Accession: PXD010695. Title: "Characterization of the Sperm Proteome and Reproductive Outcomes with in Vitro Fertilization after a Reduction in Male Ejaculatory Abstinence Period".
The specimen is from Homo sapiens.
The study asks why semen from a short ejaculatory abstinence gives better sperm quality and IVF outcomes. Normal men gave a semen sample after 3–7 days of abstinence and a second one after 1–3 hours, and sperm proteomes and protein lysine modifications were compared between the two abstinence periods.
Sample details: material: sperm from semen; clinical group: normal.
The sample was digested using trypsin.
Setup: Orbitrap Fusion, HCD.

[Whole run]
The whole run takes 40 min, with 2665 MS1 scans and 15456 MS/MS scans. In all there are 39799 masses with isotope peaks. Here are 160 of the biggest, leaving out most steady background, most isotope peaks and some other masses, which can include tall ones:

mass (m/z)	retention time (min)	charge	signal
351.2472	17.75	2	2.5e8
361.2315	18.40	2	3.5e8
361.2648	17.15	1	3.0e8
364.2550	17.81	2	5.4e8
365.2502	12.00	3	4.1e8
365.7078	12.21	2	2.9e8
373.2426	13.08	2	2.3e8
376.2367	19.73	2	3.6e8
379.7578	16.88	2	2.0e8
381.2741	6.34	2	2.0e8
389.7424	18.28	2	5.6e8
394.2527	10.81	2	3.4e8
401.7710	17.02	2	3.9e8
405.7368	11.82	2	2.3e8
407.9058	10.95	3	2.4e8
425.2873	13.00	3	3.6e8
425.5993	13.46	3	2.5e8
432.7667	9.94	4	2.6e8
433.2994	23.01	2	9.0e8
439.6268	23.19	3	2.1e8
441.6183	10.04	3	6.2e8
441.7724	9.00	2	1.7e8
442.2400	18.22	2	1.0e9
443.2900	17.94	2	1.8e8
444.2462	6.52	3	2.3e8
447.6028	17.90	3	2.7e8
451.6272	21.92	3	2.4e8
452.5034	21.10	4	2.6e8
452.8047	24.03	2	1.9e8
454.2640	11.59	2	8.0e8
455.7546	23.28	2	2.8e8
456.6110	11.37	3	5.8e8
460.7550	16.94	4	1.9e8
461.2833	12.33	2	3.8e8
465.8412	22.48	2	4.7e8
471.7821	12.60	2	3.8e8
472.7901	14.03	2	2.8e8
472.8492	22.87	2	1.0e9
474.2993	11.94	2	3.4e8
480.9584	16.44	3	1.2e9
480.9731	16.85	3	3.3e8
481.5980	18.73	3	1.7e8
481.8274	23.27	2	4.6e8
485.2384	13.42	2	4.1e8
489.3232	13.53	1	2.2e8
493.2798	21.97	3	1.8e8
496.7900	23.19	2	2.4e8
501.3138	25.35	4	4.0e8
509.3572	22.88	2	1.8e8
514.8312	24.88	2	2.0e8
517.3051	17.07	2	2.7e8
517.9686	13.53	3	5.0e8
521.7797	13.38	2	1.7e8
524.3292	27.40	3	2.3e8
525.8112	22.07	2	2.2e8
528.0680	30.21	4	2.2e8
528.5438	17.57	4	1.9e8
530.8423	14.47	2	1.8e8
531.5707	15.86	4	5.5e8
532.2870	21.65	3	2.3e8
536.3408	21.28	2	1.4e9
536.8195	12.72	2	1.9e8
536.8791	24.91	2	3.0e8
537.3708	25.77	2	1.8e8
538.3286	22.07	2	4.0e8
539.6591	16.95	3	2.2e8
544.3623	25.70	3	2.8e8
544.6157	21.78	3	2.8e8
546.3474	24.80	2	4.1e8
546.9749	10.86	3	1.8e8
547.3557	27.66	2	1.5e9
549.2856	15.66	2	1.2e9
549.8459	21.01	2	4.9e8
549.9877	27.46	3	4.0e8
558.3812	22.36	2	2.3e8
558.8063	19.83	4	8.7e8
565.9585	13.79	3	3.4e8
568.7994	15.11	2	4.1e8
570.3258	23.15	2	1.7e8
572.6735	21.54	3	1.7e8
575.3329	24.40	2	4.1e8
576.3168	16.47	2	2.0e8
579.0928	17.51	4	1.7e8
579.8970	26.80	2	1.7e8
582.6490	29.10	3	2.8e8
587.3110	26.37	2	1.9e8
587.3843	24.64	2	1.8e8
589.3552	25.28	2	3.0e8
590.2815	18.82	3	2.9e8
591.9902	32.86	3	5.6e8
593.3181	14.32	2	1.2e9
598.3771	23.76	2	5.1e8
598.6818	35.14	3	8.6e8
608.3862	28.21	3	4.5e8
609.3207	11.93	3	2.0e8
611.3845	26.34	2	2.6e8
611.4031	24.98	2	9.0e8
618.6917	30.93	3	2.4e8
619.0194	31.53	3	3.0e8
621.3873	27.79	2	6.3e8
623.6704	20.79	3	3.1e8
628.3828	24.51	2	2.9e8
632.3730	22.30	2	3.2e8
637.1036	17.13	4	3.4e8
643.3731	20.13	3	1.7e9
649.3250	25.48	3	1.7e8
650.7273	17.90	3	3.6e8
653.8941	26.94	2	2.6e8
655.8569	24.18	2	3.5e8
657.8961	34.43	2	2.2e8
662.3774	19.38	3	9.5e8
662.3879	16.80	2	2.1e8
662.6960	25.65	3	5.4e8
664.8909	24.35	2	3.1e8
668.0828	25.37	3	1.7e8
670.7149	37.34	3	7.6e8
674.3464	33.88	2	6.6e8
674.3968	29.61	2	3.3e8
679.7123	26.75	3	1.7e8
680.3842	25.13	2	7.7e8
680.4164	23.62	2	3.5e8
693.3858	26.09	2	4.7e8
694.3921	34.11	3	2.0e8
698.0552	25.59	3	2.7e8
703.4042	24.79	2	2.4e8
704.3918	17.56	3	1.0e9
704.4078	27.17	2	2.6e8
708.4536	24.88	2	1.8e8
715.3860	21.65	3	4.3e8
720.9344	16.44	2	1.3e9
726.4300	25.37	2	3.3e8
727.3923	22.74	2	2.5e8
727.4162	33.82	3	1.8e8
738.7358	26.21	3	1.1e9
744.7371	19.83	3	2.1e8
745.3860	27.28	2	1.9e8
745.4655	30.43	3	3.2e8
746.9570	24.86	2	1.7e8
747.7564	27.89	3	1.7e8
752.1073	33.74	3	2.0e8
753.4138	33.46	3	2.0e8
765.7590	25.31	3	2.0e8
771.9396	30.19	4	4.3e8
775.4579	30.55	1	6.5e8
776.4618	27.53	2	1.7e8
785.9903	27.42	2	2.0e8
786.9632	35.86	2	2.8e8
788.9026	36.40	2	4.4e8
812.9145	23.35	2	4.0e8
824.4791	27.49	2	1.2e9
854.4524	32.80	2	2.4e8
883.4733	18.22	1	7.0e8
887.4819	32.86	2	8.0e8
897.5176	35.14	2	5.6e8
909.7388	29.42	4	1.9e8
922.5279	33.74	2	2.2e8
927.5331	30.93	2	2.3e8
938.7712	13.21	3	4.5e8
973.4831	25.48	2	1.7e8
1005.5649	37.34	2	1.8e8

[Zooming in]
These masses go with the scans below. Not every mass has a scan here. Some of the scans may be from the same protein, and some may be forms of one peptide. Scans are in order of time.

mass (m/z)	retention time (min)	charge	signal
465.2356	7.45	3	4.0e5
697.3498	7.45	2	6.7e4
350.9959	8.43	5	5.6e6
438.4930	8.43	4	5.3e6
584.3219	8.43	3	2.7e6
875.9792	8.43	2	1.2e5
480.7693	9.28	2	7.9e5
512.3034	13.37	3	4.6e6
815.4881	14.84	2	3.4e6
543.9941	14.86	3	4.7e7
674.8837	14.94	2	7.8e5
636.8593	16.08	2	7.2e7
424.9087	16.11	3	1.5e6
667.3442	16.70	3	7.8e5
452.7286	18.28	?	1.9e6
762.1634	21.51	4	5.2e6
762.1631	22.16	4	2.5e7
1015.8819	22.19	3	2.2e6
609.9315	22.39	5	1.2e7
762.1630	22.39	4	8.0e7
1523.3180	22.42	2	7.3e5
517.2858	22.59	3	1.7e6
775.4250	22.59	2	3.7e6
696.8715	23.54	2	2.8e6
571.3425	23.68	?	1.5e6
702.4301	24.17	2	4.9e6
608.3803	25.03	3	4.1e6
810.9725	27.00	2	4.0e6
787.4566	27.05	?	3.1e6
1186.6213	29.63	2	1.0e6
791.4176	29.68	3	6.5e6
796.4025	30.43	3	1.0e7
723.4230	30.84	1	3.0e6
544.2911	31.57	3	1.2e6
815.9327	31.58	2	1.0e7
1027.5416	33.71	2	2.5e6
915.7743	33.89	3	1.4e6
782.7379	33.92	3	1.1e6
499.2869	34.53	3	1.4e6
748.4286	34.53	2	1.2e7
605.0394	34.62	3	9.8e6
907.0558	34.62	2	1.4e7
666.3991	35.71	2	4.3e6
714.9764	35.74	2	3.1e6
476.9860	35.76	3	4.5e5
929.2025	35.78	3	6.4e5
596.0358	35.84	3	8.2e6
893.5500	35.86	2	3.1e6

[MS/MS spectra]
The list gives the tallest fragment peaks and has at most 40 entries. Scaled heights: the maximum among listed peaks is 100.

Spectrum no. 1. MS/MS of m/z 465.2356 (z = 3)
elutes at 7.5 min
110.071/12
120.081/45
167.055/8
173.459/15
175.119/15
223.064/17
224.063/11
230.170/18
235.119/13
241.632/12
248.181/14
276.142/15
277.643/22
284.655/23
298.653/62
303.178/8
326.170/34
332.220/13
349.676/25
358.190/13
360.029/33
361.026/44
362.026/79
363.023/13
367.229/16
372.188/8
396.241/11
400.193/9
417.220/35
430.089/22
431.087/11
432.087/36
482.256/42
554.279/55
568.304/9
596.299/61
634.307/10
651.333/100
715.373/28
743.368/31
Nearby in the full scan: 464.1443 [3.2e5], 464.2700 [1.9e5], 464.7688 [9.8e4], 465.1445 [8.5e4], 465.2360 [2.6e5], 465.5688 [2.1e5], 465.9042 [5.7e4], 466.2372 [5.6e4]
Likeliest peptide: (tmt)-HDNFPHNQR (confident)
From: Translin-associated protein X (TSNAX, Q99598)
Assigned peaks:
ion	m/z
y5+	651.33
b3++	298.65
b3+	596.30
y4+	554.28
immonium F	120.08
b2+	482.26
y3+	417.22
y5++	326.17
b4+	743.37
a4+	715.37
y4++	277.64
tag ion	230.17
b1+	367.23
y1+	175.12
int PH	235.12
immonium H	110.07
b2++	241.63
y5-NH3+	634.31
a3+	568.30
y3-NH3+	400.19
y2+	303.18
b4++	372.19

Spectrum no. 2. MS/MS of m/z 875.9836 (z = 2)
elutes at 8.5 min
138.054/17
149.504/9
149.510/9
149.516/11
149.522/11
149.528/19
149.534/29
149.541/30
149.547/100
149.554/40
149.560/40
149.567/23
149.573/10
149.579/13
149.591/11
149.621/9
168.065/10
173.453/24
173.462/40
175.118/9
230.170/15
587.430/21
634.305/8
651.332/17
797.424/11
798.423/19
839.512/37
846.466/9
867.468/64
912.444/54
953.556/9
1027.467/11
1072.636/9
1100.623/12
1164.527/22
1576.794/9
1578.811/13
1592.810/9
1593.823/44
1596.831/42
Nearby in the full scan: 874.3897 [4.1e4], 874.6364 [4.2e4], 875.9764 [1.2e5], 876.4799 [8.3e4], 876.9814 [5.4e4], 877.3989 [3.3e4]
Compared with scan 1, the neutral mass is about 357.27 Da heavier. The peaks in common include scan 1's y1+ and y5+. Shifted by that mass: scan 1's b2+ to 839.51 (b3+ here), b3+ to 953.56 (b4+ here), b4+ to 1100.62 (b5+ here).
Likeliest peptide: (tmt)-K(tmt)HDNFPHNQR (confident)
From: Translin-associated protein X (TSNAX, Q99598)
Assigned peaks:
ion	m/z
precursor-NH3++	867.47
y7+	912.44
b3+	839.51
y9+	1164.53
b1+	587.43
y5+	651.33
tag ion	230.17
b5+	1100.62
y8+	1027.47
b4+	953.56
a5+	1072.64
y1+	175.12
y5-NH3+	634.31

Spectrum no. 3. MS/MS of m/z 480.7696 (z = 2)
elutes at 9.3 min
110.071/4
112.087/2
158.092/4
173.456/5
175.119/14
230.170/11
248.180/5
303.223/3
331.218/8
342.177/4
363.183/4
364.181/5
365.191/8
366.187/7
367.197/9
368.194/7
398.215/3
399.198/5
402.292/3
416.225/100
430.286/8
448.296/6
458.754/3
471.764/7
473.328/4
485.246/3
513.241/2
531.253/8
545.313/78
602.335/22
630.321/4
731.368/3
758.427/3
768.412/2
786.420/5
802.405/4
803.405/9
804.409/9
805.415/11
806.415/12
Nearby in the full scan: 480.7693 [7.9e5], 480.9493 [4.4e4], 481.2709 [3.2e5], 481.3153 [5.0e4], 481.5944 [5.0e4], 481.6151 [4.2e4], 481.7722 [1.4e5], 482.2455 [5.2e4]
Likeliest peptide: (tmt)-TVDGPSR (confident)
From: Glyceraldehyde-3-phosphate dehydrogenase, testis-specific (GAPDHS, O14556)
Assigned peaks:
ion	m/z
y4+	416.23
b3+	545.31
b4+	602.34
y1+	175.12
tag ion	230.17
b1+	331.22
b2+	430.29
y5+	531.25
precursor-H2O++	471.76
y4-NH3+	399.20
b6+	786.42
y3-NH3+	342.18
y1-NH3+	158.09
y6+	630.32
a2+	402.29
a1+	303.22
y4-H2O+	398.22
a6+	758.43
y5-H2O+	513.24
b6-H2O+	768.41
immonium R-NH3	112.09

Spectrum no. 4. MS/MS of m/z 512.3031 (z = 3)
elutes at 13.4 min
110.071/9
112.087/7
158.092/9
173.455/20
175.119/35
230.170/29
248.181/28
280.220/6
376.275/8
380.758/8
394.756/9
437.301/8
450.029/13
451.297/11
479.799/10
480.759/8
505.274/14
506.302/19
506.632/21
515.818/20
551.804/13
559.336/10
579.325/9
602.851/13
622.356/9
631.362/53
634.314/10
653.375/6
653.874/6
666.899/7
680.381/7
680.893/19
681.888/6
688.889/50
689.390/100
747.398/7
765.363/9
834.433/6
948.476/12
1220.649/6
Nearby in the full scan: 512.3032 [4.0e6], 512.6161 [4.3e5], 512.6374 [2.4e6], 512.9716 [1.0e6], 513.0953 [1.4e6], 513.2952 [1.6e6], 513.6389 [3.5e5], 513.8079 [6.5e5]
Likeliest peptide: (tmt)-K(tmt)NSLESSGVR (confident)
From: Proteasome adapter and scaffold protein ECM29 (ECPAS, Q5VYK3)
Assigned peaks:
ion	m/z
b8++	631.36
y1+	175.12
tag ion	230.17
precursor-NH3+++	506.63
b5++	515.82
b9++	680.89
precursor-H2O+++	506.30
y5+	505.27
b7++	602.85
y9+	948.48
b4++	451.30
b6++	559.34
y6+	634.31
y1-NH3+	158.09
b3++	394.76
b8-H2O++	622.36
y7+	747.40
immonium R-NH3	112.09
y8+	834.43

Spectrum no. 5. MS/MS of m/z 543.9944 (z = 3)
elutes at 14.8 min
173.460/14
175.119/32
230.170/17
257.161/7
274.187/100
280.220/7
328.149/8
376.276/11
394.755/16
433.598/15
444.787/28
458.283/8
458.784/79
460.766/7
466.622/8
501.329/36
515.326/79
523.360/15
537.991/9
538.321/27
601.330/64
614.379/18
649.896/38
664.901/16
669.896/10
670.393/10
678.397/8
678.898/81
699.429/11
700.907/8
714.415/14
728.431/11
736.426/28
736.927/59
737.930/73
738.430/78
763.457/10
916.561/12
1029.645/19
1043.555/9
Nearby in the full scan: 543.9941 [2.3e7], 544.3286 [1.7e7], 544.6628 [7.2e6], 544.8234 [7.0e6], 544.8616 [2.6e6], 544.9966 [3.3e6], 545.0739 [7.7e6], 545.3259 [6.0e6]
Likeliest peptide: (tmt)-K(tmt)SNQIPTEVR (confident)
From: FUN14 domain-containing protein 2 (FUNDC2, Q9BWH2)
Assigned peaks:
ion	m/z
y2+	274.19
b8++	678.90
b4++	458.78
b5++	515.33
y5+	601.33
y1+	175.12
precursor-NH3+++	538.32
b5+	1029.65
b7++	614.38
tag ion	230.17
b3++	394.76
y6+	714.42
b4+	916.56
b9++	728.43
b8-H2O++ 13C	670.39
b8-H2O++	669.90
y9+	1043.56
precursor-H2O+++	537.99
int PTE	328.15
y2-NH3+	257.16

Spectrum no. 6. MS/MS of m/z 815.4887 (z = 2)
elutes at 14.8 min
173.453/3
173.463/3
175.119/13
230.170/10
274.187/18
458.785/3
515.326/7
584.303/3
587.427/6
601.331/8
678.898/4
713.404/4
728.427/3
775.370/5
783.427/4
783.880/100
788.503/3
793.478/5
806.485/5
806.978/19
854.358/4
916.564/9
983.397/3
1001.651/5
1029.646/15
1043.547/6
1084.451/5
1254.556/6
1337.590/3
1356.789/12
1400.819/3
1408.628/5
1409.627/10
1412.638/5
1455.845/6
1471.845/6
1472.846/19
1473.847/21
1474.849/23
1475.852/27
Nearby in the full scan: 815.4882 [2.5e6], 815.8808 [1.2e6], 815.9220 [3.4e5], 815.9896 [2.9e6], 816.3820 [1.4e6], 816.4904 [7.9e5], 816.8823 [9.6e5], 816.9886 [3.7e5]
The same neutral mass as scan 5, in a different charge state and at about the same time. Shared peaks include that scan's b5+, b5++, b8++, b9++, y1+, y2+, y5+ and y9+.
Likeliest peptide: (tmt)-K(tmt)SNQIPTEVR (confident)
From: FUN14 domain-containing protein 2 (FUNDC2, Q9BWH2)
Assigned peaks:
ion	m/z
precursor-NH3++	806.98
y2+	274.19
b5+	1029.65
y1+	175.12
b8+	1356.79
tag ion	230.17
b4+	916.56
y5+	601.33
b5++	515.33
y9+	1043.55
b1+	587.43
b9+	1455.85
precursor-H2O++	806.49
a5+	1001.65
b8++	678.90
y5-NH3+	584.30
b9++	728.43
b3+	788.50
Likely co-fragmented peptide: (tmt)-M(ox)GITEYNNQC(cam)R, charge 2, m/z 815.88; its peaks: y6+ 854.36, y7+ 983.40, y8+ 1084.45, y10+ 1254.56

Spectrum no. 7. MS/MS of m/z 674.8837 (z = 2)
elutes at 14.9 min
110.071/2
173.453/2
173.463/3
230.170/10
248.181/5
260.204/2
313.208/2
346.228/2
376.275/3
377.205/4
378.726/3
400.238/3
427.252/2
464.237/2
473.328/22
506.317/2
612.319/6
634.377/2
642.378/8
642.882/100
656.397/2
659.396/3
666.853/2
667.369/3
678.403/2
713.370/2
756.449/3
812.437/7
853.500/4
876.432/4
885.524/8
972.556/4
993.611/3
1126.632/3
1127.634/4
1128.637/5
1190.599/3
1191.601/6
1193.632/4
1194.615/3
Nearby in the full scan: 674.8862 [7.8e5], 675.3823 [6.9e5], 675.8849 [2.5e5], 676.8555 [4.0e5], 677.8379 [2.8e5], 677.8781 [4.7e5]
Likeliest peptide: (tmt)-M(ox)SPDTVPK(tmt) (confident)
From: Centrosome-associated protein ALMS1 (ALMS1, Q8TCU4)
Assigned peaks:
ion	m/z
precursor-CH4SO++	642.88
y2+	473.33
tag ion	230.17
y6+	885.52
b6-CH4SO+	812.44
b4-CH4SO+	612.32
y7+	972.56
b6+	876.43
b1+	377.21
y1+	376.28
b2-CH4SO+	400.24
b5-CH4SO+	713.37
b2+	464.24

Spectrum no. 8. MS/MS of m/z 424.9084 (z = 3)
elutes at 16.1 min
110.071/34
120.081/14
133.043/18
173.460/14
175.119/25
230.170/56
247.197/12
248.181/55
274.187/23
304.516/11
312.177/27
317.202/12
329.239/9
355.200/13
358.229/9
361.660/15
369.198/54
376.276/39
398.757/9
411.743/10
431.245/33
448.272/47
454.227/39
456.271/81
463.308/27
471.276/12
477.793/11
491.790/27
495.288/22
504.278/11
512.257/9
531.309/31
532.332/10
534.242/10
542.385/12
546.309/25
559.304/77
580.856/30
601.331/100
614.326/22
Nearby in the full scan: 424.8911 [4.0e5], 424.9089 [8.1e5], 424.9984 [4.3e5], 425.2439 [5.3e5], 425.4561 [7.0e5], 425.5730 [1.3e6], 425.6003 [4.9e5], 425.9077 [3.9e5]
Relative to scan 5, the neutral mass is about 357.26 Da lighter. The peaks in common include that scan's y1+, y2+ and y5+. Shifted by that mass: scan 5's b4+ to 559.30 (b3+ here).
Likeliest peptide: (tmt)-SNQIPTEVR (confident)
From: FUN14 domain-containing protein 2 (FUNDC2, Q9BWH2)
Assigned peaks:
ion	m/z
y5+	601.33
b3+	559.30
tag ion	230.17
b2+	431.25
a3+	531.31
y1+	175.12
y2+	274.19
b1+	317.20
y4+	504.28

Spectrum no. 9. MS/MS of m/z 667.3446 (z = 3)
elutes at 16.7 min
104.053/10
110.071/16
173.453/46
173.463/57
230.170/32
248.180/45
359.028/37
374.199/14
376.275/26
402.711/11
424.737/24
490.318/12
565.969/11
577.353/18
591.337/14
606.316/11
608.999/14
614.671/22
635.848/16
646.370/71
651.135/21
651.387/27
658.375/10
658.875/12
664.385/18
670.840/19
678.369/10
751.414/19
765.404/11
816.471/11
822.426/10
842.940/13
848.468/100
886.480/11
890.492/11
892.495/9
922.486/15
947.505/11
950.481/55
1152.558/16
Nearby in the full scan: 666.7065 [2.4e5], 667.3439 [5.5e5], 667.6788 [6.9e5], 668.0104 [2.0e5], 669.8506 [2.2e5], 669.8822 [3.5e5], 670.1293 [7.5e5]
Likeliest peptide: (tmt)-TLM(ox)SSGQMAPSSSNK(tmt) (confident)
From: Proteasome adapter and scaffold protein ECM29 (ECPAS, Q5VYK3)
Assigned peaks:
ion	m/z
y6+	848.47
y4-H2O+	646.37
b7+	950.48
tag ion	230.17
y1+	376.28
y6++	424.74
y5+	751.41
y4+	664.39
y3+	577.35
b9+	1152.56
a7+	922.49
b3+	591.34
y2+	490.32
b7-CH4SO+	886.48
b5+	765.40
immonium M	104.05
b4+	678.37
b6+	822.43

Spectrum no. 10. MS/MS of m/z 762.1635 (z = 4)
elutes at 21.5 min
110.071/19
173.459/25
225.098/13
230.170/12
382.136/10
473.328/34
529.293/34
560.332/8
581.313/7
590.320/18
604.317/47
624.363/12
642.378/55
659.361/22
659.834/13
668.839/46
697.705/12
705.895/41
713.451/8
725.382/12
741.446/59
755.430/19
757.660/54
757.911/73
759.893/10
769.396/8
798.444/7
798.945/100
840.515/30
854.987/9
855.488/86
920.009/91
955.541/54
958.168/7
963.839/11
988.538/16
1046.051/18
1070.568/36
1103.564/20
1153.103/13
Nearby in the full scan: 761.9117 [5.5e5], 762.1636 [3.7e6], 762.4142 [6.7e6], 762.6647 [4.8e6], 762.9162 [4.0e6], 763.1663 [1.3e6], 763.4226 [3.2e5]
Likeliest peptide: (tmt)-NGQLVVDN(deam)HEISVYQC(cam)K(tmt)EPK(tmt) (confident)
From: Glyceraldehyde-3-phosphate dehydrogenase, testis-specific (GAPDHS, O14556)
Assigned peaks:
ion	m/z
y9++	798.95
y11++	920.01
y10++	855.49
precursor-NH3++++	757.91
b5+	741.45
b4+	642.38
b7+	955.54
precursor-H2O++++	757.66
b9++	604.32
b10++	668.84
y7++	705.90
b8+	1070.57
y2+	473.33
b3+	529.29
b6+	840.52
y12+++	659.36
y14++	1103.56
y8++	755.43
immonium H	110.07
y13++	1046.05
y12++	988.54
b10-H2O++	659.83
y15++	1153.10
tag ion	230.17
y6++	624.36
y13+++	697.71
b11++	725.38
int N(deam)HE	382.14
b12-H2O++	759.89
y5++	560.33
a5+	713.45

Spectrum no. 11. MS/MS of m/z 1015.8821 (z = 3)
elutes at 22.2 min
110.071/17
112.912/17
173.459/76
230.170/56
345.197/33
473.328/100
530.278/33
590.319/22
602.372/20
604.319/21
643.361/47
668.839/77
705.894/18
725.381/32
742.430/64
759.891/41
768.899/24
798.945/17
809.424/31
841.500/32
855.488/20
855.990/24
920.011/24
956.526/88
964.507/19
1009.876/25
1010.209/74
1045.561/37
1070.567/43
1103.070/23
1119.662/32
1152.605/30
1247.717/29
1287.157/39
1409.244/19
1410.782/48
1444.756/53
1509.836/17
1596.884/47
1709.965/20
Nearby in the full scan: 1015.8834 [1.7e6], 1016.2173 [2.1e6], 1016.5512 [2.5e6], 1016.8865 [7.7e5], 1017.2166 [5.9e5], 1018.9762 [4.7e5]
The same neutral mass as scan 10, in a different charge state. A modification may sit on another residue here, which would move the fragments between the two sites. Recurring here: scan 10's b9++, b10++, b11++, y2+, y7++, y9++, y10++ and y11++.
Likeliest peptide: (tmt)-N(deam)GQLVVDNHEISVYQC(cam)K(tmt)EPK(tmt) (confident)
From: Glyceraldehyde-3-phosphate dehydrogenase, testis-specific (GAPDHS, O14556)
Assigned peaks:
ion	m/z
y2+	473.33
b7+	956.53
b10++	668.84
precursor-NH3+++	1010.21
b5+	742.43
tag ion	230.17
y7+	1410.78
b4+	643.36
y9+	1596.88
b8+	1070.57
b12-H2O++	759.89
b18++	1287.16
y13++	1045.56
b1+	345.20
b3+	530.28
b6+	841.50
b11++	725.38
y5+	1119.66
b13-H2O++	809.42
y15++	1152.61
y6+	1247.72
precursor-H2O+++	1009.88
y10++ 13C	855.99
b12++	768.90
y11++	920.01
y14++	1103.07
b9++	604.32
y3+	602.37
y10+	1709.97
y10++	855.49
y7++	705.89
y9++	798.95
immonium H	110.07

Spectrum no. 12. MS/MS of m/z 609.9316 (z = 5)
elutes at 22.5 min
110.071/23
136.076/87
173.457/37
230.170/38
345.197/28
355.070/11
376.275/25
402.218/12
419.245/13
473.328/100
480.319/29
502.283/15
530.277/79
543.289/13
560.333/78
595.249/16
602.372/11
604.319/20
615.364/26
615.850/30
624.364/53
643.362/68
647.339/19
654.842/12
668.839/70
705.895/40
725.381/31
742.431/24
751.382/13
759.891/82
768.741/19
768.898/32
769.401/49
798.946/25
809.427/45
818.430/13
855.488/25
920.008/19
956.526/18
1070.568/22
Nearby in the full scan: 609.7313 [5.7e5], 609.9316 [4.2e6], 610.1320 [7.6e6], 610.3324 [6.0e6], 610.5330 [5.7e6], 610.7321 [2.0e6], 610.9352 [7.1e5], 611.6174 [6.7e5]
Same neutral mass as scan 11, in a different charge state and at about the same time. The peaks in common include that scan's b11++, b12++, y2+, y3+, y7++, y9++, y10++ and y11++.
Likeliest peptide: (tmt)-N(deam)GQLVVDNHEISVYQC(cam)K(tmt)EPK(tmt) (confident)
From: Glyceraldehyde-3-phosphate dehydrogenase, testis-specific (GAPDHS, O14556)
Assigned peaks:
ion	m/z
y2+	473.33
immonium Y	136.08
b12-H2O++	759.89
b3+	530.28
y5++	560.33
b10++	668.84
b4+	643.36
y6++	624.36
b12++ 13C	769.40
b13-H2O++	809.43
y7++	705.90
tag ion	230.17
b12++	768.90
b11++	725.38
y6-NH3++	615.85
y4++	480.32
b1+	345.20
y6-H2O++	615.36
y1+	376.28
y9++	798.95
y10++	855.49
b5+	742.43
immonium H	110.07
b8+	1070.57
b9++	604.32
y15+++	768.74
y11++	920.01
int C(cam)K(tmt)E	647.34
b7+	956.53
a3+	502.28
b13++	818.43
b2+	402.22
y3+	602.37

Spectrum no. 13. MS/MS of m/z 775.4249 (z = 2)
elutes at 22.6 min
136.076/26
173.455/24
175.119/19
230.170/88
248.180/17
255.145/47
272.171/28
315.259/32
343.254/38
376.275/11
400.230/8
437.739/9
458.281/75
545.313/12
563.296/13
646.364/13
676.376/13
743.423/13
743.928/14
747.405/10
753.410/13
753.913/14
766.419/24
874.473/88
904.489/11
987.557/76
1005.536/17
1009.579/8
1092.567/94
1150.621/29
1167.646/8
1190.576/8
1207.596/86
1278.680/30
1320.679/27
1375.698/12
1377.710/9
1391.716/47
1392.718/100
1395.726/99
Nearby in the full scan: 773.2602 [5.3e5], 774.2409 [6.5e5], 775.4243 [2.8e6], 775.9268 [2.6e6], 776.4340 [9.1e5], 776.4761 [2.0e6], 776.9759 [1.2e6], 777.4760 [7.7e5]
Likeliest peptide: (tmt)-IDSTEVIYQPR (confident)
From: Serine/threonine-protein kinase STK11 (STK11, Q15831)
Assigned peaks:
ion	m/z
y9+	1092.57
b6+	874.47
tag ion	230.17
y10+	1207.60
b7+	987.56
b2+	458.28
y2-NH3+	255.15
b1+	343.25
a1+	315.26
b9+	1278.68
b8+	1150.62
y2+	272.17
immonium Y	136.08
precursor-H2O++	766.42
y1+	175.12
y8+	1005.54
y4+	563.30
y5+	676.38
b4+	646.36
b3+	545.31
y7+	904.49
y10-NH3+	1190.58
y3+	400.23

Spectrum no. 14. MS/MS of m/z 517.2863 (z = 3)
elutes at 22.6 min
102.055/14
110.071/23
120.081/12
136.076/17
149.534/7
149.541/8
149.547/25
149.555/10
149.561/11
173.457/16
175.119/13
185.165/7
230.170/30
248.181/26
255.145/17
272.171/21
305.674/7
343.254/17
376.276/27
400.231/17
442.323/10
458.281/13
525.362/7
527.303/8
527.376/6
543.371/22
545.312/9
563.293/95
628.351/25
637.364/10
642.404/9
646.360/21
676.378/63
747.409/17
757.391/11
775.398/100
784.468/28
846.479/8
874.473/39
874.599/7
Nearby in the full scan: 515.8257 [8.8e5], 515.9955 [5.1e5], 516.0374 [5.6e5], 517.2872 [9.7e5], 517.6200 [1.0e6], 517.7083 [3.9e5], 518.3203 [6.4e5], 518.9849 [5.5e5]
The same neutral mass as scan 13, at another charge and at about the same time. Recurring here: scan 13's b3+, b4+, b6+, y1+, y2+, y3+, y4+ and y5+.
Likeliest peptide: (tmt)-IDSTEVIYQPR (confident)
From: Serine/threonine-protein kinase STK11 (STK11, Q15831)
Assigned peaks:
ion	m/z
b5+	775.40
y4+	563.29
y5+	676.38
b6+	874.47
tag ion	230.17
b4-H2O+	628.35
b4+	646.36
y2+	272.17
a5+	747.41
b1+	343.25
y2-NH3+	255.15
y3+	400.23
immonium Y	136.08
immonium E	102.06
y1+	175.12
b2+	458.28
b5-H2O+	757.39
b3+	545.31
a6+	846.48
b3-H2O+	527.30

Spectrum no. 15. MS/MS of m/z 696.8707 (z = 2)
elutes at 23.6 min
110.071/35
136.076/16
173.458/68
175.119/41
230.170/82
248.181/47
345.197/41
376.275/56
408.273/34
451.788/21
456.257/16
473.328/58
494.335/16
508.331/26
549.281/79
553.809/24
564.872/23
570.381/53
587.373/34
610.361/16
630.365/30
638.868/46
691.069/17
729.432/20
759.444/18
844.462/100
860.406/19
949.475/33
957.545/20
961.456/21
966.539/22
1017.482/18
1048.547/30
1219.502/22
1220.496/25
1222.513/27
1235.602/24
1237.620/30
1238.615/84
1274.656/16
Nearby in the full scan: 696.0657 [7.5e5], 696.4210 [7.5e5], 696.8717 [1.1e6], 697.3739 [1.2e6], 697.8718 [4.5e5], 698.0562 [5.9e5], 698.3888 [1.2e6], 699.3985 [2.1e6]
Likeliest peptide: (tmt)-DVSVVDLTC(cam)R (confident)
From: Glyceraldehyde-3-phosphate dehydrogenase, testis-specific (GAPDHS, O14556)
Assigned peaks:
ion	m/z
b6+	844.46
tag ion	230.17
y4+	549.28
y1+	175.12
b1+	345.20
y8+	949.48
y9+	1048.55
b4+	630.37
b7+	957.55
b5+	729.43

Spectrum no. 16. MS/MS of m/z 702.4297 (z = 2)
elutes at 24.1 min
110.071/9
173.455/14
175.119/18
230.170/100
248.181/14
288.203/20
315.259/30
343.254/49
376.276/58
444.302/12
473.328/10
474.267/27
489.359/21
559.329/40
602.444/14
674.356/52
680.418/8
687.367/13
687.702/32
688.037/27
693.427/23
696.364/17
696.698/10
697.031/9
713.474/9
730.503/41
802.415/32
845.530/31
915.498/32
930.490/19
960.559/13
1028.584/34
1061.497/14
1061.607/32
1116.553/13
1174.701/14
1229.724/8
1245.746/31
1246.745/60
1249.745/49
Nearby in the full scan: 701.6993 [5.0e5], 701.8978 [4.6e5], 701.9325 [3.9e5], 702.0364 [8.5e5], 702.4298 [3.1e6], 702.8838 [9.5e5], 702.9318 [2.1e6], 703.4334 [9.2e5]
Likeliest peptide: (tmt)-LTDDQLIK(tmt) (confident)
From: Endoplasmic reticulum lectin 1 (ERLEC1, Q96DZ1)
Assigned peaks:
ion	m/z
tag ion	230.17
y1+	376.28
b4+	674.36
b1+	343.25
y4+	730.50
b3+	559.33
b7+	1028.58
y7+	1061.61
b6+	915.50
b5+	802.42
y5+	845.53
a1+	315.26
precursor-H2O++	693.43
y2+	489.36
y3+	602.44
y6+	960.56
b2+	444.30
y4-NH3+	713.47

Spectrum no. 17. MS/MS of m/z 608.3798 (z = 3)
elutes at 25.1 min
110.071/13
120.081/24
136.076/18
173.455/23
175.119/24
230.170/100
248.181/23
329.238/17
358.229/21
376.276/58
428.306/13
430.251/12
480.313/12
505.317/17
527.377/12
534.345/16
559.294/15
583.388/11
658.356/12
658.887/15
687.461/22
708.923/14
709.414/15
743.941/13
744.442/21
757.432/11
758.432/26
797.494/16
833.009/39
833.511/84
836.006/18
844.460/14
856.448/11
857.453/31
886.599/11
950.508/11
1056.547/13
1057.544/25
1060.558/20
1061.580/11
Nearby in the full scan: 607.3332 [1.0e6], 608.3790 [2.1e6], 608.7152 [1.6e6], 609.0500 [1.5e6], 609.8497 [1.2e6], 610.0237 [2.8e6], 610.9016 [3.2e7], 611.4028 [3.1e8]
Likeliest peptide: (tmt)-AEEVVSFVK(tmt)K(tmt) (confident)
From: FUN14 domain-containing protein 2 (FUNDC2, Q9BWH2)
Assigned peaks:
ion	m/z
tag ion	230.17
y1+	376.28
immonium F	120.08
b3+	559.29
b6+	844.46
b4+	658.36
b2+	430.25
b5+	757.43
y6++	583.39

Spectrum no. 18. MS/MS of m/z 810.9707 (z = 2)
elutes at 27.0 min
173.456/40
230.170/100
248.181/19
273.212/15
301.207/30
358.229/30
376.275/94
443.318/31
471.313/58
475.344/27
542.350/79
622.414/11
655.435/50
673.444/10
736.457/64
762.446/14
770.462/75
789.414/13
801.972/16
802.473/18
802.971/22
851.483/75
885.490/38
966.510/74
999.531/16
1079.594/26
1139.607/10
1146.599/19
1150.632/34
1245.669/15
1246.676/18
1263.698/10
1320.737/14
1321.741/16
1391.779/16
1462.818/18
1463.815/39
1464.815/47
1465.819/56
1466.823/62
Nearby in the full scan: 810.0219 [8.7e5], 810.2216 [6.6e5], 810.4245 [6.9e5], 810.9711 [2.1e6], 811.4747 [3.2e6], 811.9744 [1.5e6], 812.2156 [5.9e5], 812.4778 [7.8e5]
Likeliest peptide: (tmt)-AGIALN(deam)DNFVK(tmt) (confident)
From: Glyceraldehyde-3-phosphate dehydrogenase, testis-specific (GAPDHS, O14556)
Assigned peaks:
ion	m/z
tag ion	230.17
y1+	376.28
b4+	542.35
y5+	851.48
b6+	770.46
y6+	966.51
y4+	736.46
b3+	471.31
b5+	655.44
b7+	885.49
y8+	1150.63
a3+	443.32
b2+	358.23
b1+	301.21
y2+	475.34
y7+	1079.59
precursor-H2O++ 13C2	802.97
b9+	1146.60
precursor-H2O++ 13C	802.47
b10+ 13C	1246.68
precursor-H2O++	801.97
y10+ 13C	1321.74
b8+	999.53
b10+	1245.67
a1+	273.21
y10+	1320.74
y3+	622.41

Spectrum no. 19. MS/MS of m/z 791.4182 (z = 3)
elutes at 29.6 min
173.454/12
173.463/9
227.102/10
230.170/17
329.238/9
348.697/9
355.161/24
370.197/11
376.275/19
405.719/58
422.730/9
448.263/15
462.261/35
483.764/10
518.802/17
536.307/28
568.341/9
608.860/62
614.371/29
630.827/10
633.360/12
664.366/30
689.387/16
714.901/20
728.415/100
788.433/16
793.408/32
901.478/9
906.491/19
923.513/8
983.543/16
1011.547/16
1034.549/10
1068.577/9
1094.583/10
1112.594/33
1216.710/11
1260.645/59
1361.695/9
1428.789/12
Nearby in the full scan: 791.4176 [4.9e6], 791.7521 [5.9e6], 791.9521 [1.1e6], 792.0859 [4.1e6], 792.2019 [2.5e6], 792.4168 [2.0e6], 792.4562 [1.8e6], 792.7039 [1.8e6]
Likeliest peptide: (tmt)-VIGDNPWTPEQLEQC(cam)K(tmt) (confident)
From: Proteasome adapter and scaffold protein ECM29 (ECPAS, Q5VYK3)
Assigned peaks:
ion	m/z
b5+	728.42
y8+	1260.65
b8+	1112.59
y4+	793.41
y3+	664.37
b4+	614.37
y2+	536.31
int PEQ	355.16
y5+	906.49
y1+	376.28
tag ion	230.17
b7+	1011.55
b8-H2O+	1094.58
y8++	630.83
int PE	227.10
y6+	1034.55
b1+	329.24
y9+	1361.70
Likely co-fragmented peptide: (tmt)-IDTHNIIVNQLVFPDPEK(tmt)PC(cam)K(tmt), charge 4, m/z 791.95; its peaks: y3+ 633.36, b6+ 923.51, y6+ 1216.71, y8+ 1428.79

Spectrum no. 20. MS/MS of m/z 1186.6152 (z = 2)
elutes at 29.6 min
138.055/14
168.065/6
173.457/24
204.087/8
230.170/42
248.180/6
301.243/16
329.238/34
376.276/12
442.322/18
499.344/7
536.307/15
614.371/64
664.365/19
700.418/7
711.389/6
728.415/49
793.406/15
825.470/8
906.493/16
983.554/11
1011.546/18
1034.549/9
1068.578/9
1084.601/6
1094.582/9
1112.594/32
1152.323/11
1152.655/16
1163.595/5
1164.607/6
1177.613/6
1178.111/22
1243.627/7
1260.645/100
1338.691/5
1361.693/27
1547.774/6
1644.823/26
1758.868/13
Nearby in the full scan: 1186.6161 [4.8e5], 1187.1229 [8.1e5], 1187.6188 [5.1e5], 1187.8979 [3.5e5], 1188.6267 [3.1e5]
The same neutral mass as scan 19, at another charge and at about the same time. Shared peaks include that scan's y1+, y2+, y3+, y4+, y5+, y6+, y8+ and y9+.
Likeliest peptide: (tmt)-VIGDNPWTPEQLEQC(cam)K(tmt) (confident)
From: Proteasome adapter and scaffold protein ECM29 (ECPAS, Q5VYK3)
Assigned peaks:
ion	m/z
y8+	1260.65
b4+	614.37
b5+	728.42
tag ion	230.17
b1+	329.24
b8+	1112.59
y9+	1361.69
y11+	1644.82
precursor-NH3++	1178.11
y3+	664.37
b7+	1011.55
b2+	442.32
a1+	301.24
y5+	906.49
y4+	793.41
y2+	536.31
y12+	1758.87
y1+	376.28
a7+	983.55
y6+	1034.55
b8-H2O+	1094.58
b6+	825.47
a5+	700.42
b3+	499.34
y8-NH3+	1243.63
a8+	1084.60
precursor-H2O++	1177.61
y10+	1547.77
y7+ 13C	1164.61
b5-NH3+	711.39
y7+	1163.60
b10+	1338.69

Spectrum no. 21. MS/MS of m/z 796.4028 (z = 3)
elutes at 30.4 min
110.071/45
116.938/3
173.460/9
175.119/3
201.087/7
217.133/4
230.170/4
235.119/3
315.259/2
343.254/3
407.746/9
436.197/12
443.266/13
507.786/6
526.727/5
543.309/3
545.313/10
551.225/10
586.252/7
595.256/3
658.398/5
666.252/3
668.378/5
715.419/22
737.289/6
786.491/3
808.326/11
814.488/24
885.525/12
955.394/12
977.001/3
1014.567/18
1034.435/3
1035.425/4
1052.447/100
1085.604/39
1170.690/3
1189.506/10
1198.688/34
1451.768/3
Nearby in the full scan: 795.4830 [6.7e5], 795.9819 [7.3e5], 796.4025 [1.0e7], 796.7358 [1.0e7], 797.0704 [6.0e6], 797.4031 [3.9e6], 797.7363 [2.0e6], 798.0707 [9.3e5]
Likeliest peptide: (tmt)-ISDLGVAEALHPFAADDTC(cam)R (confident)
From: Serine/threonine-protein kinase STK11 (STK11, Q15831)
Assigned peaks:
ion	m/z
y9+	1052.45
immonium H	110.07
b9+	1085.60
b10+	1198.69
b6+	814.49
b5+	715.42
b8+	1014.57
y8+	955.39
y3+	436.20
b7+	885.53
y7+	808.33
y4+	551.23
y10+	1189.51
b3+	545.31
int AE	201.09
y10-H2O++	586.25
y6+	737.29
b4+	658.40
b11++	668.38
y9++	526.73
tag ion	230.17
y9-NH3+	1035.43
int HP	235.12
y5+	666.25
b1+	343.25
y1+	175.12
a6+	786.49
a10+	1170.69
y10++	595.26
y9-H2O+	1034.44
a1+	315.26

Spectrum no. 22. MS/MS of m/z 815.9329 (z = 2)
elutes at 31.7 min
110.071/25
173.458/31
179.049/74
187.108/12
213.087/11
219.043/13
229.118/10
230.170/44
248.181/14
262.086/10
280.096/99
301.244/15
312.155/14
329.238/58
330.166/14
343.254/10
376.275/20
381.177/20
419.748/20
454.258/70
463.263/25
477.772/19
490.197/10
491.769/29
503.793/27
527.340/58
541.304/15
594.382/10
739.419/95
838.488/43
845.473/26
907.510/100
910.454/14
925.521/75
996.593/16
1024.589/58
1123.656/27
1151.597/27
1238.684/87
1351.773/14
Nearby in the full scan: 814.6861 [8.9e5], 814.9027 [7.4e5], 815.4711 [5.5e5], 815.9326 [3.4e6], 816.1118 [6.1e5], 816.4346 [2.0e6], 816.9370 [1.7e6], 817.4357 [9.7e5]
Likeliest peptide: (tmt)-VPTPDVSVVDLTC(cam) (confident)
From: Glyceraldehyde-3-phosphate dehydrogenase, testis-specific (GAPDHS, O14556)
Assigned peaks:
ion	m/z
b7-H2O+	907.51
y2+	280.10
b5+	739.42
b10+	1238.68
b7+	925.52
y1+	179.05
b8+	1024.59
b3+	527.34
b1+	329.24
tag ion	230.17
b6+	838.49
b9+	1123.66
a8+	996.59
a1+	301.24
int PDV	312.16
b11+	1351.77
int DLT	330.17
int VS	187.11
int PD	213.09
y2-H2O+	262.09
y4-H2O+	490.20
int DL	229.12

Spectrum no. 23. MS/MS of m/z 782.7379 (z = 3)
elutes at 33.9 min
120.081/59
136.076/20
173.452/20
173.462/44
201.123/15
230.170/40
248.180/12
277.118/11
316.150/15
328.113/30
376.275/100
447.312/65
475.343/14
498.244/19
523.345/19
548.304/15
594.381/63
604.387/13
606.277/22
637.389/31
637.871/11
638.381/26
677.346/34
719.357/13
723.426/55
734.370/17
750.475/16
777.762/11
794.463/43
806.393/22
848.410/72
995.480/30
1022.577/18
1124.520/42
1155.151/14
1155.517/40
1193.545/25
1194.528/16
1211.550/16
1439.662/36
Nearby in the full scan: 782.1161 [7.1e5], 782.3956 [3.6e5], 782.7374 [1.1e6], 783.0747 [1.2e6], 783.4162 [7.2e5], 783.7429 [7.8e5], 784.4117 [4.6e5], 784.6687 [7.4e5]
Likeliest peptide: (tmt)-GNFEGNFESLDLAEFAK(tmt) (confident)
From: FUN14 domain-containing protein 2 (FUNDC2, Q9BWH2)
Assigned peaks:
ion	m/z
y1+	376.28
b6+	848.41
y2+	447.31
y3+	594.38
immonium F	120.08
y4+	723.43
y5+	794.46
b8+	1124.52
tag ion	230.17
b11+	1439.66
b4+	677.35
b7+	995.48
b9-H2O+	1193.55
y7+	1022.58
b5+	734.37
b9+	1211.55
b9-NH3+	1194.53
int SLD	316.15
b3+	548.30
int SL	201.12
int FE	277.12

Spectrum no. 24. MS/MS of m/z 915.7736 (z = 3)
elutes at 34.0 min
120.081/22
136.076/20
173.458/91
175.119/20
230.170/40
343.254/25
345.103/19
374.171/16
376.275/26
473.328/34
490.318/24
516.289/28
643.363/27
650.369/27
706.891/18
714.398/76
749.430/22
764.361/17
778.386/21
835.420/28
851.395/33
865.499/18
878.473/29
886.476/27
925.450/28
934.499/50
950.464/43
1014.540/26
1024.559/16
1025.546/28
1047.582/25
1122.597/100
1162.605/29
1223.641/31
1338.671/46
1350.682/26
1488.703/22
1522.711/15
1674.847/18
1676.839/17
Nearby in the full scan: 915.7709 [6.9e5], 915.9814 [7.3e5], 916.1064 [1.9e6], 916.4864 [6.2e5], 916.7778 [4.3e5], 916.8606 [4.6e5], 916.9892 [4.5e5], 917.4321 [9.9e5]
Likeliest peptide: (tmt)-M(ox)C(cam)INSVGN(deam)GDIDTPFEVSQFLR (fairly confident)
From: Translin-associated protein X (TSNAX, Q99598)
Assigned peaks:
ion	m/z
y9+	1122.60
y11+	1338.67
b6+	950.46
tag ion	230.17
b5+	851.40
y10+	1223.64
y7+	878.47
y8+	1025.55
y6+	749.43
immonium F	120.08
y1+	175.12
int GN(deam)GD	345.10
b4+	764.36
int PFE	374.17

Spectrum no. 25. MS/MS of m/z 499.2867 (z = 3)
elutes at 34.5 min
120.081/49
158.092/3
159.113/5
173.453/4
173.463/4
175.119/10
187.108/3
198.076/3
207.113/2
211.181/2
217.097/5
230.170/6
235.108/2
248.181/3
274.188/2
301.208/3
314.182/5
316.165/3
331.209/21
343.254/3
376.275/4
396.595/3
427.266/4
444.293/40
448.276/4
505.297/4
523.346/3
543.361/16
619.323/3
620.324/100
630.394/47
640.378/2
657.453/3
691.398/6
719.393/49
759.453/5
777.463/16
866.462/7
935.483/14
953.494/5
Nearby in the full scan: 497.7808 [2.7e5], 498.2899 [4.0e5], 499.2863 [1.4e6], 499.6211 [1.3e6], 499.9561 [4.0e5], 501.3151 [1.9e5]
Likeliest peptide: (tmt)-AFGDVFSVIGVR (confident)
From: PRKCA-binding protein (PICK1, Q9NRD5)
Assigned peaks:
ion	m/z
b4+	620.32
immonium F	120.08
b5+	719.39
y6+	630.39
y4+	444.29
y3+	331.21
y7+	777.46
y5+	543.36
b7-H2O+	935.48
y1+	175.12
b6+	866.46
tag ion	230.17
a5+	691.40
int SV-CO	159.11
y3-NH3+	314.18
y7-H2O+	759.45
b7+	953.49
int FS-H2O	217.10
y4-NH3+	427.27
b2+	448.28
b3+	505.30
b1+	301.21
int SV	187.11
y1-NH3+	158.09
int FS	235.11
int FS-CO	207.11
y2+	274.19

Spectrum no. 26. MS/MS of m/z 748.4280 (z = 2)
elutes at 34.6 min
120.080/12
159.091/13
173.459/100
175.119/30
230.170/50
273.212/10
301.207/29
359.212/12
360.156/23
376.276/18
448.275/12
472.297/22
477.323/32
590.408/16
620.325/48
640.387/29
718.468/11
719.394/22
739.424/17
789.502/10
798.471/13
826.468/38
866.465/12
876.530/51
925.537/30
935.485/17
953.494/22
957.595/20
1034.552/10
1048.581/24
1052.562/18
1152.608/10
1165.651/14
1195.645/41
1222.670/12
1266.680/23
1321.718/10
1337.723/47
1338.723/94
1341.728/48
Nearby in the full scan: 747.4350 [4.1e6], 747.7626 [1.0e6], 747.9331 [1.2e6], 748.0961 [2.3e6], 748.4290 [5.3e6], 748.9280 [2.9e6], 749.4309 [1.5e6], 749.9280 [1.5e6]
Same neutral mass as scan 25, at another charge and at about the same time. Recurring here: that scan's b1+, b2+, b4+, b5+, b6+, b7+ and y1+.
Likeliest peptide: (tmt)-AFGDVFSVIGVR (confident)
From: PRKCA-binding protein (PICK1, Q9NRD5)
Assigned peaks:
ion	m/z
y8+	876.53
tag ion	230.17
b4+	620.33
y11+	1195.65
y1+	175.12
b1+	301.21
y10+	1048.58
b7+	953.49
b5+	719.39
b8+	1052.56
precursor-H2O++	739.42
b7-H2O+	935.49
b9+	1165.65
b6+	866.47
b10+	1222.67
b2+	448.28
immonium F	120.08
b8-H2O+	1034.55
a1+	273.21

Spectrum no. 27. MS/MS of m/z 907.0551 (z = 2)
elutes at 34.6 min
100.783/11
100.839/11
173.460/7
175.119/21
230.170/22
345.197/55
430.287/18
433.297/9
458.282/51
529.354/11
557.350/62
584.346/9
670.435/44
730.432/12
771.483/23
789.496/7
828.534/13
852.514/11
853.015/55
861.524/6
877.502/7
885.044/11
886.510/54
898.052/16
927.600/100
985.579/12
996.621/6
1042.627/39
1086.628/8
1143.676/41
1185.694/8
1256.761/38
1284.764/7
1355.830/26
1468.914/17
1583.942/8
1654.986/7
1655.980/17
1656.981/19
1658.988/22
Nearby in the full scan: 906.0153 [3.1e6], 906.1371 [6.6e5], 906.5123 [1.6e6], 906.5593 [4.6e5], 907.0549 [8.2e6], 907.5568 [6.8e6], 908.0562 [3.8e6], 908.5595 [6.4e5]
Likeliest peptide: (tmt)-DIVLTN(deam)VTVVQLLR (confident)
From: Glyceraldehyde-3-phosphate dehydrogenase, testis-specific (GAPDHS, O14556)
Assigned peaks:
ion	m/z
y8+	927.60
b3+	557.35
b1+	345.20
b6+	886.51
b2+	458.28
b4+	670.44
y10+	1143.68
y9+	1042.63
y11+	1256.76
y12+	1355.83
b5+	771.48
tag ion	230.17
y1+	175.12
a2+	430.29
y13+	1468.91
precursor-H2O++	898.05
y7+	828.53
b7+	985.58
b9+	1185.69
b8+	1086.63
b10+	1284.76

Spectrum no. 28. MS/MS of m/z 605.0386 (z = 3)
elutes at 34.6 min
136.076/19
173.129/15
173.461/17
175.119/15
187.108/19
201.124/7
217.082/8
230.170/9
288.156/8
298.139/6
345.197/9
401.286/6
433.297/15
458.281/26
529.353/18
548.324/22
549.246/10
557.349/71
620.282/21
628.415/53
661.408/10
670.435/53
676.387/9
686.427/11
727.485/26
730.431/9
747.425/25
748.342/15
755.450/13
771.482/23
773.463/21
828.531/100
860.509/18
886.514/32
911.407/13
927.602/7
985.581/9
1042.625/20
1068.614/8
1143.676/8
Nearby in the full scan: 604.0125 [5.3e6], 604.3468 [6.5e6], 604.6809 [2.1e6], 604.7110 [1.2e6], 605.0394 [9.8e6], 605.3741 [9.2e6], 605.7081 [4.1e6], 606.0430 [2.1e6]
Same neutral mass as scan 27, at another charge and at about the same time. The peaks in common include that scan's b5+, b6+, b7+, y1+, y7+, y8+, y9+ and y10+.
Likeliest peptide: (tmt)-DIVLTN(deam)VTVVQLLR (confident)
From: Glyceraldehyde-3-phosphate dehydrogenase, testis-specific (GAPDHS, O14556)
Assigned peaks:
ion	m/z
y7+	828.53
b3+	557.35
y5+	628.42
b4+	670.44
b6+	886.51
b2+	458.28
y6+	727.49
b5+	771.48
y9+	1042.63
y4+	529.35
y1+	175.12
int VT-CO	173.13
tag ion	230.17
b1+	345.20
b7+	985.58
y10+	1143.68
b8-H2O+	1068.61
int TN(deam)	217.08
int VT	201.12
y8+	927.60
y3+	401.29

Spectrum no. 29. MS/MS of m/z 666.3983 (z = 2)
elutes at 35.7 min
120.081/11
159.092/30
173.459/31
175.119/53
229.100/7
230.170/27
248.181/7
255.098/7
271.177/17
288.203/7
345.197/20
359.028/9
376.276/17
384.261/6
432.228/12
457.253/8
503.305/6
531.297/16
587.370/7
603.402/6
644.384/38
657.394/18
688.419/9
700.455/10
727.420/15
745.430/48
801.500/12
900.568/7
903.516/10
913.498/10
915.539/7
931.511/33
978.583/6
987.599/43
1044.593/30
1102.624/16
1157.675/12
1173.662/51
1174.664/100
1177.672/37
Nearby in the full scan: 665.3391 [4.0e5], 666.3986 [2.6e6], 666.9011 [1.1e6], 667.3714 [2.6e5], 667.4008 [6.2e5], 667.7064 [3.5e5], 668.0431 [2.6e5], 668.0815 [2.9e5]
Likeliest peptide: (tmt)-DSVLTWLLR (confident)
From: Kinesin-like protein KIF1A (KIF1A, Q12756) (or a close relative)
Assigned peaks:
ion	m/z
y1+	175.12
b5+	745.43
y8+	987.60
b4+	644.38
b6+	931.51
b7+	1044.59
immonium W	159.09
tag ion	230.17
b1+	345.20
precursor-H2O++	657.39
y2-NH3+	271.18
b3+	531.30
b5-H2O+	727.42
b8+	1157.68
y6+	801.50
b2+	432.23
b6-H2O+	913.50
a6+	903.52
y5+	688.42
y7+	900.57
y4+	587.37
y2+	288.20
a3+	503.31
y3-NH3+	384.26

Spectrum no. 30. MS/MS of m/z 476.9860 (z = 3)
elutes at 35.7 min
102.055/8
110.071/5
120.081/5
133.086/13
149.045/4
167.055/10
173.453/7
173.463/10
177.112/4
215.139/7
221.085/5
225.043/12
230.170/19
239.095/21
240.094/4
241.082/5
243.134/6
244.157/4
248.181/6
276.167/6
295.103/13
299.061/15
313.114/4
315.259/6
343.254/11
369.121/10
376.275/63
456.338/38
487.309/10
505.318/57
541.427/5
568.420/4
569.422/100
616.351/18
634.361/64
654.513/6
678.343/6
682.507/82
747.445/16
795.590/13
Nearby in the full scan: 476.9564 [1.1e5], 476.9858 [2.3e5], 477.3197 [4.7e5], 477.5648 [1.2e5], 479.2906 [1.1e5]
Likeliest peptide: (tmt)-ILLLLEEK(tmt) (confident)
From: A-kinase anchor protein 13 (AKAP13, Q12802)
Assigned peaks:
ion	m/z
b3+	569.42
b4+	682.51
y3+	634.36
y1+	376.28
y2+	505.32
b2+	456.34
tag ion	230.17
y3-H2O+	616.35
y4+	747.45
b5+	795.59
b1+	343.25
y6++	487.31
immonium E	102.06
int LE-CO	215.14
int LE	243.13
a1+	315.26
a4+	654.51
a3+	541.43
y2-H2O++	244.16

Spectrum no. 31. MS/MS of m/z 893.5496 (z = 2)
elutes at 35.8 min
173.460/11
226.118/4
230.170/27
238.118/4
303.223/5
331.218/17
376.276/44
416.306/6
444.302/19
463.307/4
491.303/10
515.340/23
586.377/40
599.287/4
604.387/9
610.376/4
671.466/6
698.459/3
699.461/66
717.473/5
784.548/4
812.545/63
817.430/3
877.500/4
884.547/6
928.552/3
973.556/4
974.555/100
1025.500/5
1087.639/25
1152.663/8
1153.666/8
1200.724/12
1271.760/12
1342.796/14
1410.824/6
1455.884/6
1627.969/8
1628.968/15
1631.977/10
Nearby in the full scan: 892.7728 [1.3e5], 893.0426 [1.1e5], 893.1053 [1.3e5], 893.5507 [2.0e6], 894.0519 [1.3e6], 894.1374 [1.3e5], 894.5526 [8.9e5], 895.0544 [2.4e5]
Likeliest peptide: (tmt)-TIAALLPC(cam)LLDK(tmt) (confident)
From: Proteasome adapter and scaffold protein ECM29 (ECPAS, Q5VYK3)
Assigned peaks:
ion	m/z
y6+	974.56
b5+	699.46
b6+	812.55
y1+	376.28
b4+	586.38
tag ion	230.17
y7+	1087.64
b3+	515.34
b2+	444.30
b1+	331.22
y10+	1342.80
y8+	1200.72
y9+	1271.76
y2+	491.30
y3+	604.39
precursor-H2O++	884.55
b11+	1410.82
y11+	1455.88
a5+	671.47
a2+	416.31
y4+	717.47
a1+	303.22
y5+	877.50
int PC(cam)LLD	599.29
a6+	784.55

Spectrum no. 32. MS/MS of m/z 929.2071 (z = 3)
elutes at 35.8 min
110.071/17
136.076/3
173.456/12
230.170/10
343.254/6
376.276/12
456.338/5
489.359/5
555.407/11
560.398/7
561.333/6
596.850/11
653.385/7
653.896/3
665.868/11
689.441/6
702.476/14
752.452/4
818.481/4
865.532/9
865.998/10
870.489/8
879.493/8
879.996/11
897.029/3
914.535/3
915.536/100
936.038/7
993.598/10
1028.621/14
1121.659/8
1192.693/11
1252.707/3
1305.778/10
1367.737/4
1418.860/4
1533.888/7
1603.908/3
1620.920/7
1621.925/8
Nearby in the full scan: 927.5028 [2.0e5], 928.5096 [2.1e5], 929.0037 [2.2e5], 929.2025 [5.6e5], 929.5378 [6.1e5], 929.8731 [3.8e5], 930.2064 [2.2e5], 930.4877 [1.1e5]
Likeliest peptide: (tmt)-LLVFYQQALLDSHLPEEALK(tmt) (fairly confident)
From: Centrosome-associated protein ALMS1 (ALMS1, Q8TCU4)
Assigned peaks:
ion	m/z
y6+	915.54
immonium H	110.07
y7+	1028.62
b4+	702.48
y1+	376.28
b3+	555.41
b13++ 13C	880.00
b8+	1192.69
b9+	1305.78
tag ion	230.17
b6+	993.60
b5+	865.53
b13-H2O++	870.49
b13++	879.49
b7+	1121.66
b12+ 13C	1621.93
b11+	1533.89
b14++	936.04
y3+	560.40
b12+	1620.92
y4+	689.44
b1+	343.25
b2+	456.34
y2+	489.36
b10+	1418.86
y10+	1367.74
y5+	818.48
y9+	1252.71
immonium Y	136.08

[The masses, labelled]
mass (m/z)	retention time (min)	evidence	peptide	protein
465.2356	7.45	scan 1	(tmt)-HDNFPHNQR	TSNAX
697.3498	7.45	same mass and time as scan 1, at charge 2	(tmt)-HDNFPHNQR	TSNAX
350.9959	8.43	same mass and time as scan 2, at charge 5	(tmt)-K(tmt)HDNFPHNQR	TSNAX
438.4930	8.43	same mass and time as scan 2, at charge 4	(tmt)-K(tmt)HDNFPHNQR	TSNAX
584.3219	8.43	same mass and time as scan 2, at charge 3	(tmt)-K(tmt)HDNFPHNQR	TSNAX
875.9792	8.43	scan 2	(tmt)-K(tmt)HDNFPHNQR	TSNAX
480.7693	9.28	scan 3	(tmt)-TVDGPSR	GAPDHS
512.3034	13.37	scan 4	(tmt)-K(tmt)NSLESSGVR	ECPAS
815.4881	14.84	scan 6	(tmt)-K(tmt)SNQIPTEVR	FUNDC2
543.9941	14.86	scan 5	(tmt)-K(tmt)SNQIPTEVR	FUNDC2
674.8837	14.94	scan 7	(tmt)-M(ox)SPDTVPK(tmt)	ALMS1
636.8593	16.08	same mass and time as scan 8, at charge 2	(tmt)-SNQIPTEVR	FUNDC2
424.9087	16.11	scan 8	(tmt)-SNQIPTEVR	FUNDC2
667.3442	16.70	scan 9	(tmt)-TLM(ox)SSGQMAPSSSNK(tmt)	ECPAS
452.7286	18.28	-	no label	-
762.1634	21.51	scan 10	(tmt)-NGQLVVDN(deam)HEISVYQC(cam)K(tmt)EPK(tmt)	GAPDHS
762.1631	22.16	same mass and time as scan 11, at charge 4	(tmt)-N(deam)GQLVVDNHEISVYQC(cam)K(tmt)EPK(tmt)	GAPDHS
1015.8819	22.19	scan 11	(tmt)-N(deam)GQLVVDNHEISVYQC(cam)K(tmt)EPK(tmt)	GAPDHS
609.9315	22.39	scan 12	(tmt)-N(deam)GQLVVDNHEISVYQC(cam)K(tmt)EPK(tmt)	GAPDHS
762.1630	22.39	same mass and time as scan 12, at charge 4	(tmt)-N(deam)GQLVVDNHEISVYQC(cam)K(tmt)EPK(tmt)	GAPDHS
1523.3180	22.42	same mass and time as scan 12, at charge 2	(tmt)-N(deam)GQLVVDNHEISVYQC(cam)K(tmt)EPK(tmt)	GAPDHS
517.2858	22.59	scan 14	(tmt)-IDSTEVIYQPR	STK11
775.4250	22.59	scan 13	(tmt)-IDSTEVIYQPR	STK11
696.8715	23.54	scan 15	(tmt)-DVSVVDLTC(cam)R	GAPDHS
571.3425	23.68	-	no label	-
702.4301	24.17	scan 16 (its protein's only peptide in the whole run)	(tmt)-LTDDQLIK(tmt)	ERLEC1 (rests on one peptide)
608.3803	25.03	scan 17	(tmt)-AEEVVSFVK(tmt)K(tmt)	FUNDC2
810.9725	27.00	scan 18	(tmt)-AGIALN(deam)DNFVK(tmt)	GAPDHS
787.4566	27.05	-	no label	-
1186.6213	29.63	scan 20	(tmt)-VIGDNPWTPEQLEQC(cam)K(tmt)	ECPAS
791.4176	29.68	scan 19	(tmt)-VIGDNPWTPEQLEQC(cam)K(tmt)	ECPAS
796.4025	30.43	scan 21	(tmt)-ISDLGVAEALHPFAADDTC(cam)R	STK11
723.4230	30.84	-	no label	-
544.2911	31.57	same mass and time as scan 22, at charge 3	(tmt)-VPTPDVSVVDLTC(cam)	GAPDHS
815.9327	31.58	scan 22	(tmt)-VPTPDVSVVDLTC(cam)	GAPDHS
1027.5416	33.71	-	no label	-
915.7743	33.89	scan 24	(tmt)-M(ox)C(cam)INSVGN(deam)GDIDTPFEVSQFLR	TSNAX
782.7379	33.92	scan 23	(tmt)-GNFEGNFESLDLAEFAK(tmt)	FUNDC2
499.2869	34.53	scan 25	(tmt)-AFGDVFSVIGVR	PICK1
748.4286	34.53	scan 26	(tmt)-AFGDVFSVIGVR	PICK1
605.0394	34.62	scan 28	(tmt)-DIVLTN(deam)VTVVQLLR	GAPDHS
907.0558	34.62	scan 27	(tmt)-DIVLTN(deam)VTVVQLLR	GAPDHS
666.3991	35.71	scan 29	(tmt)-DSVLTWLLR	KIF1A (or a close relative)
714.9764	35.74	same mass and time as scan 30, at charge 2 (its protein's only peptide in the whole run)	(tmt)-ILLLLEEK(tmt)	AKAP13 (rests on one peptide)
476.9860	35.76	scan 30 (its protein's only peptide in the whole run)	(tmt)-ILLLLEEK(tmt)	AKAP13 (rests on one peptide)
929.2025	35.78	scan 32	(tmt)-LLVFYQQALLDSHLPEEALK(tmt)	ALMS1
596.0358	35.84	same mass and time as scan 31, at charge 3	(tmt)-TIAALLPC(cam)LLDK(tmt)	ECPAS
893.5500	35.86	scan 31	(tmt)-TIAALLPC(cam)LLDK(tmt)	ECPAS

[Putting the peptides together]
- Scans 1, 2 and 24: 3 peptides of Translin-associated protein X (TSNAX, Q99598). These scans cover residues 14-23 and 201-222 of its 290 residues.
- Scans 3, 10, 11, 12, 15, 18, 22, 27 and 28: 6 peptides of Glyceraldehyde-3-phosphate dehydrogenase, testis-specific (GAPDHS, O14556). These scans cover residues 5-18, 135-154, 259-265, 307-320 and 371-381 of its 408 residues.
- Scans 4, 9, 19, 20 and 31: 4 peptides of Proteasome adapter and scaffold protein ECM29 (ECPAS, Q5VYK3). These scans cover residues 229-244, 632-646, 1250-1261 and 1664-1673 of its 1845 residues.
- Scans 5, 6, 8, 17 and 23: 4 peptides of FUN14 domain-containing protein 2 (FUNDC2, Q9BWH2). These scans cover residues 45-61, 150-159 and 162-171 of its 189 residues.
- Scans 7 and 32: 2 peptides of Centrosome-associated protein ALMS1 (ALMS1, Q8TCU4). These scans cover residues 463-470 and 817-836 of its 4168 residues.
- Scans 13, 14 and 21: 2 peptides of Serine/threonine-protein kinase STK11 (STK11, Q15831). These scans cover residues 29-39 and 192-211 of its 433 residues.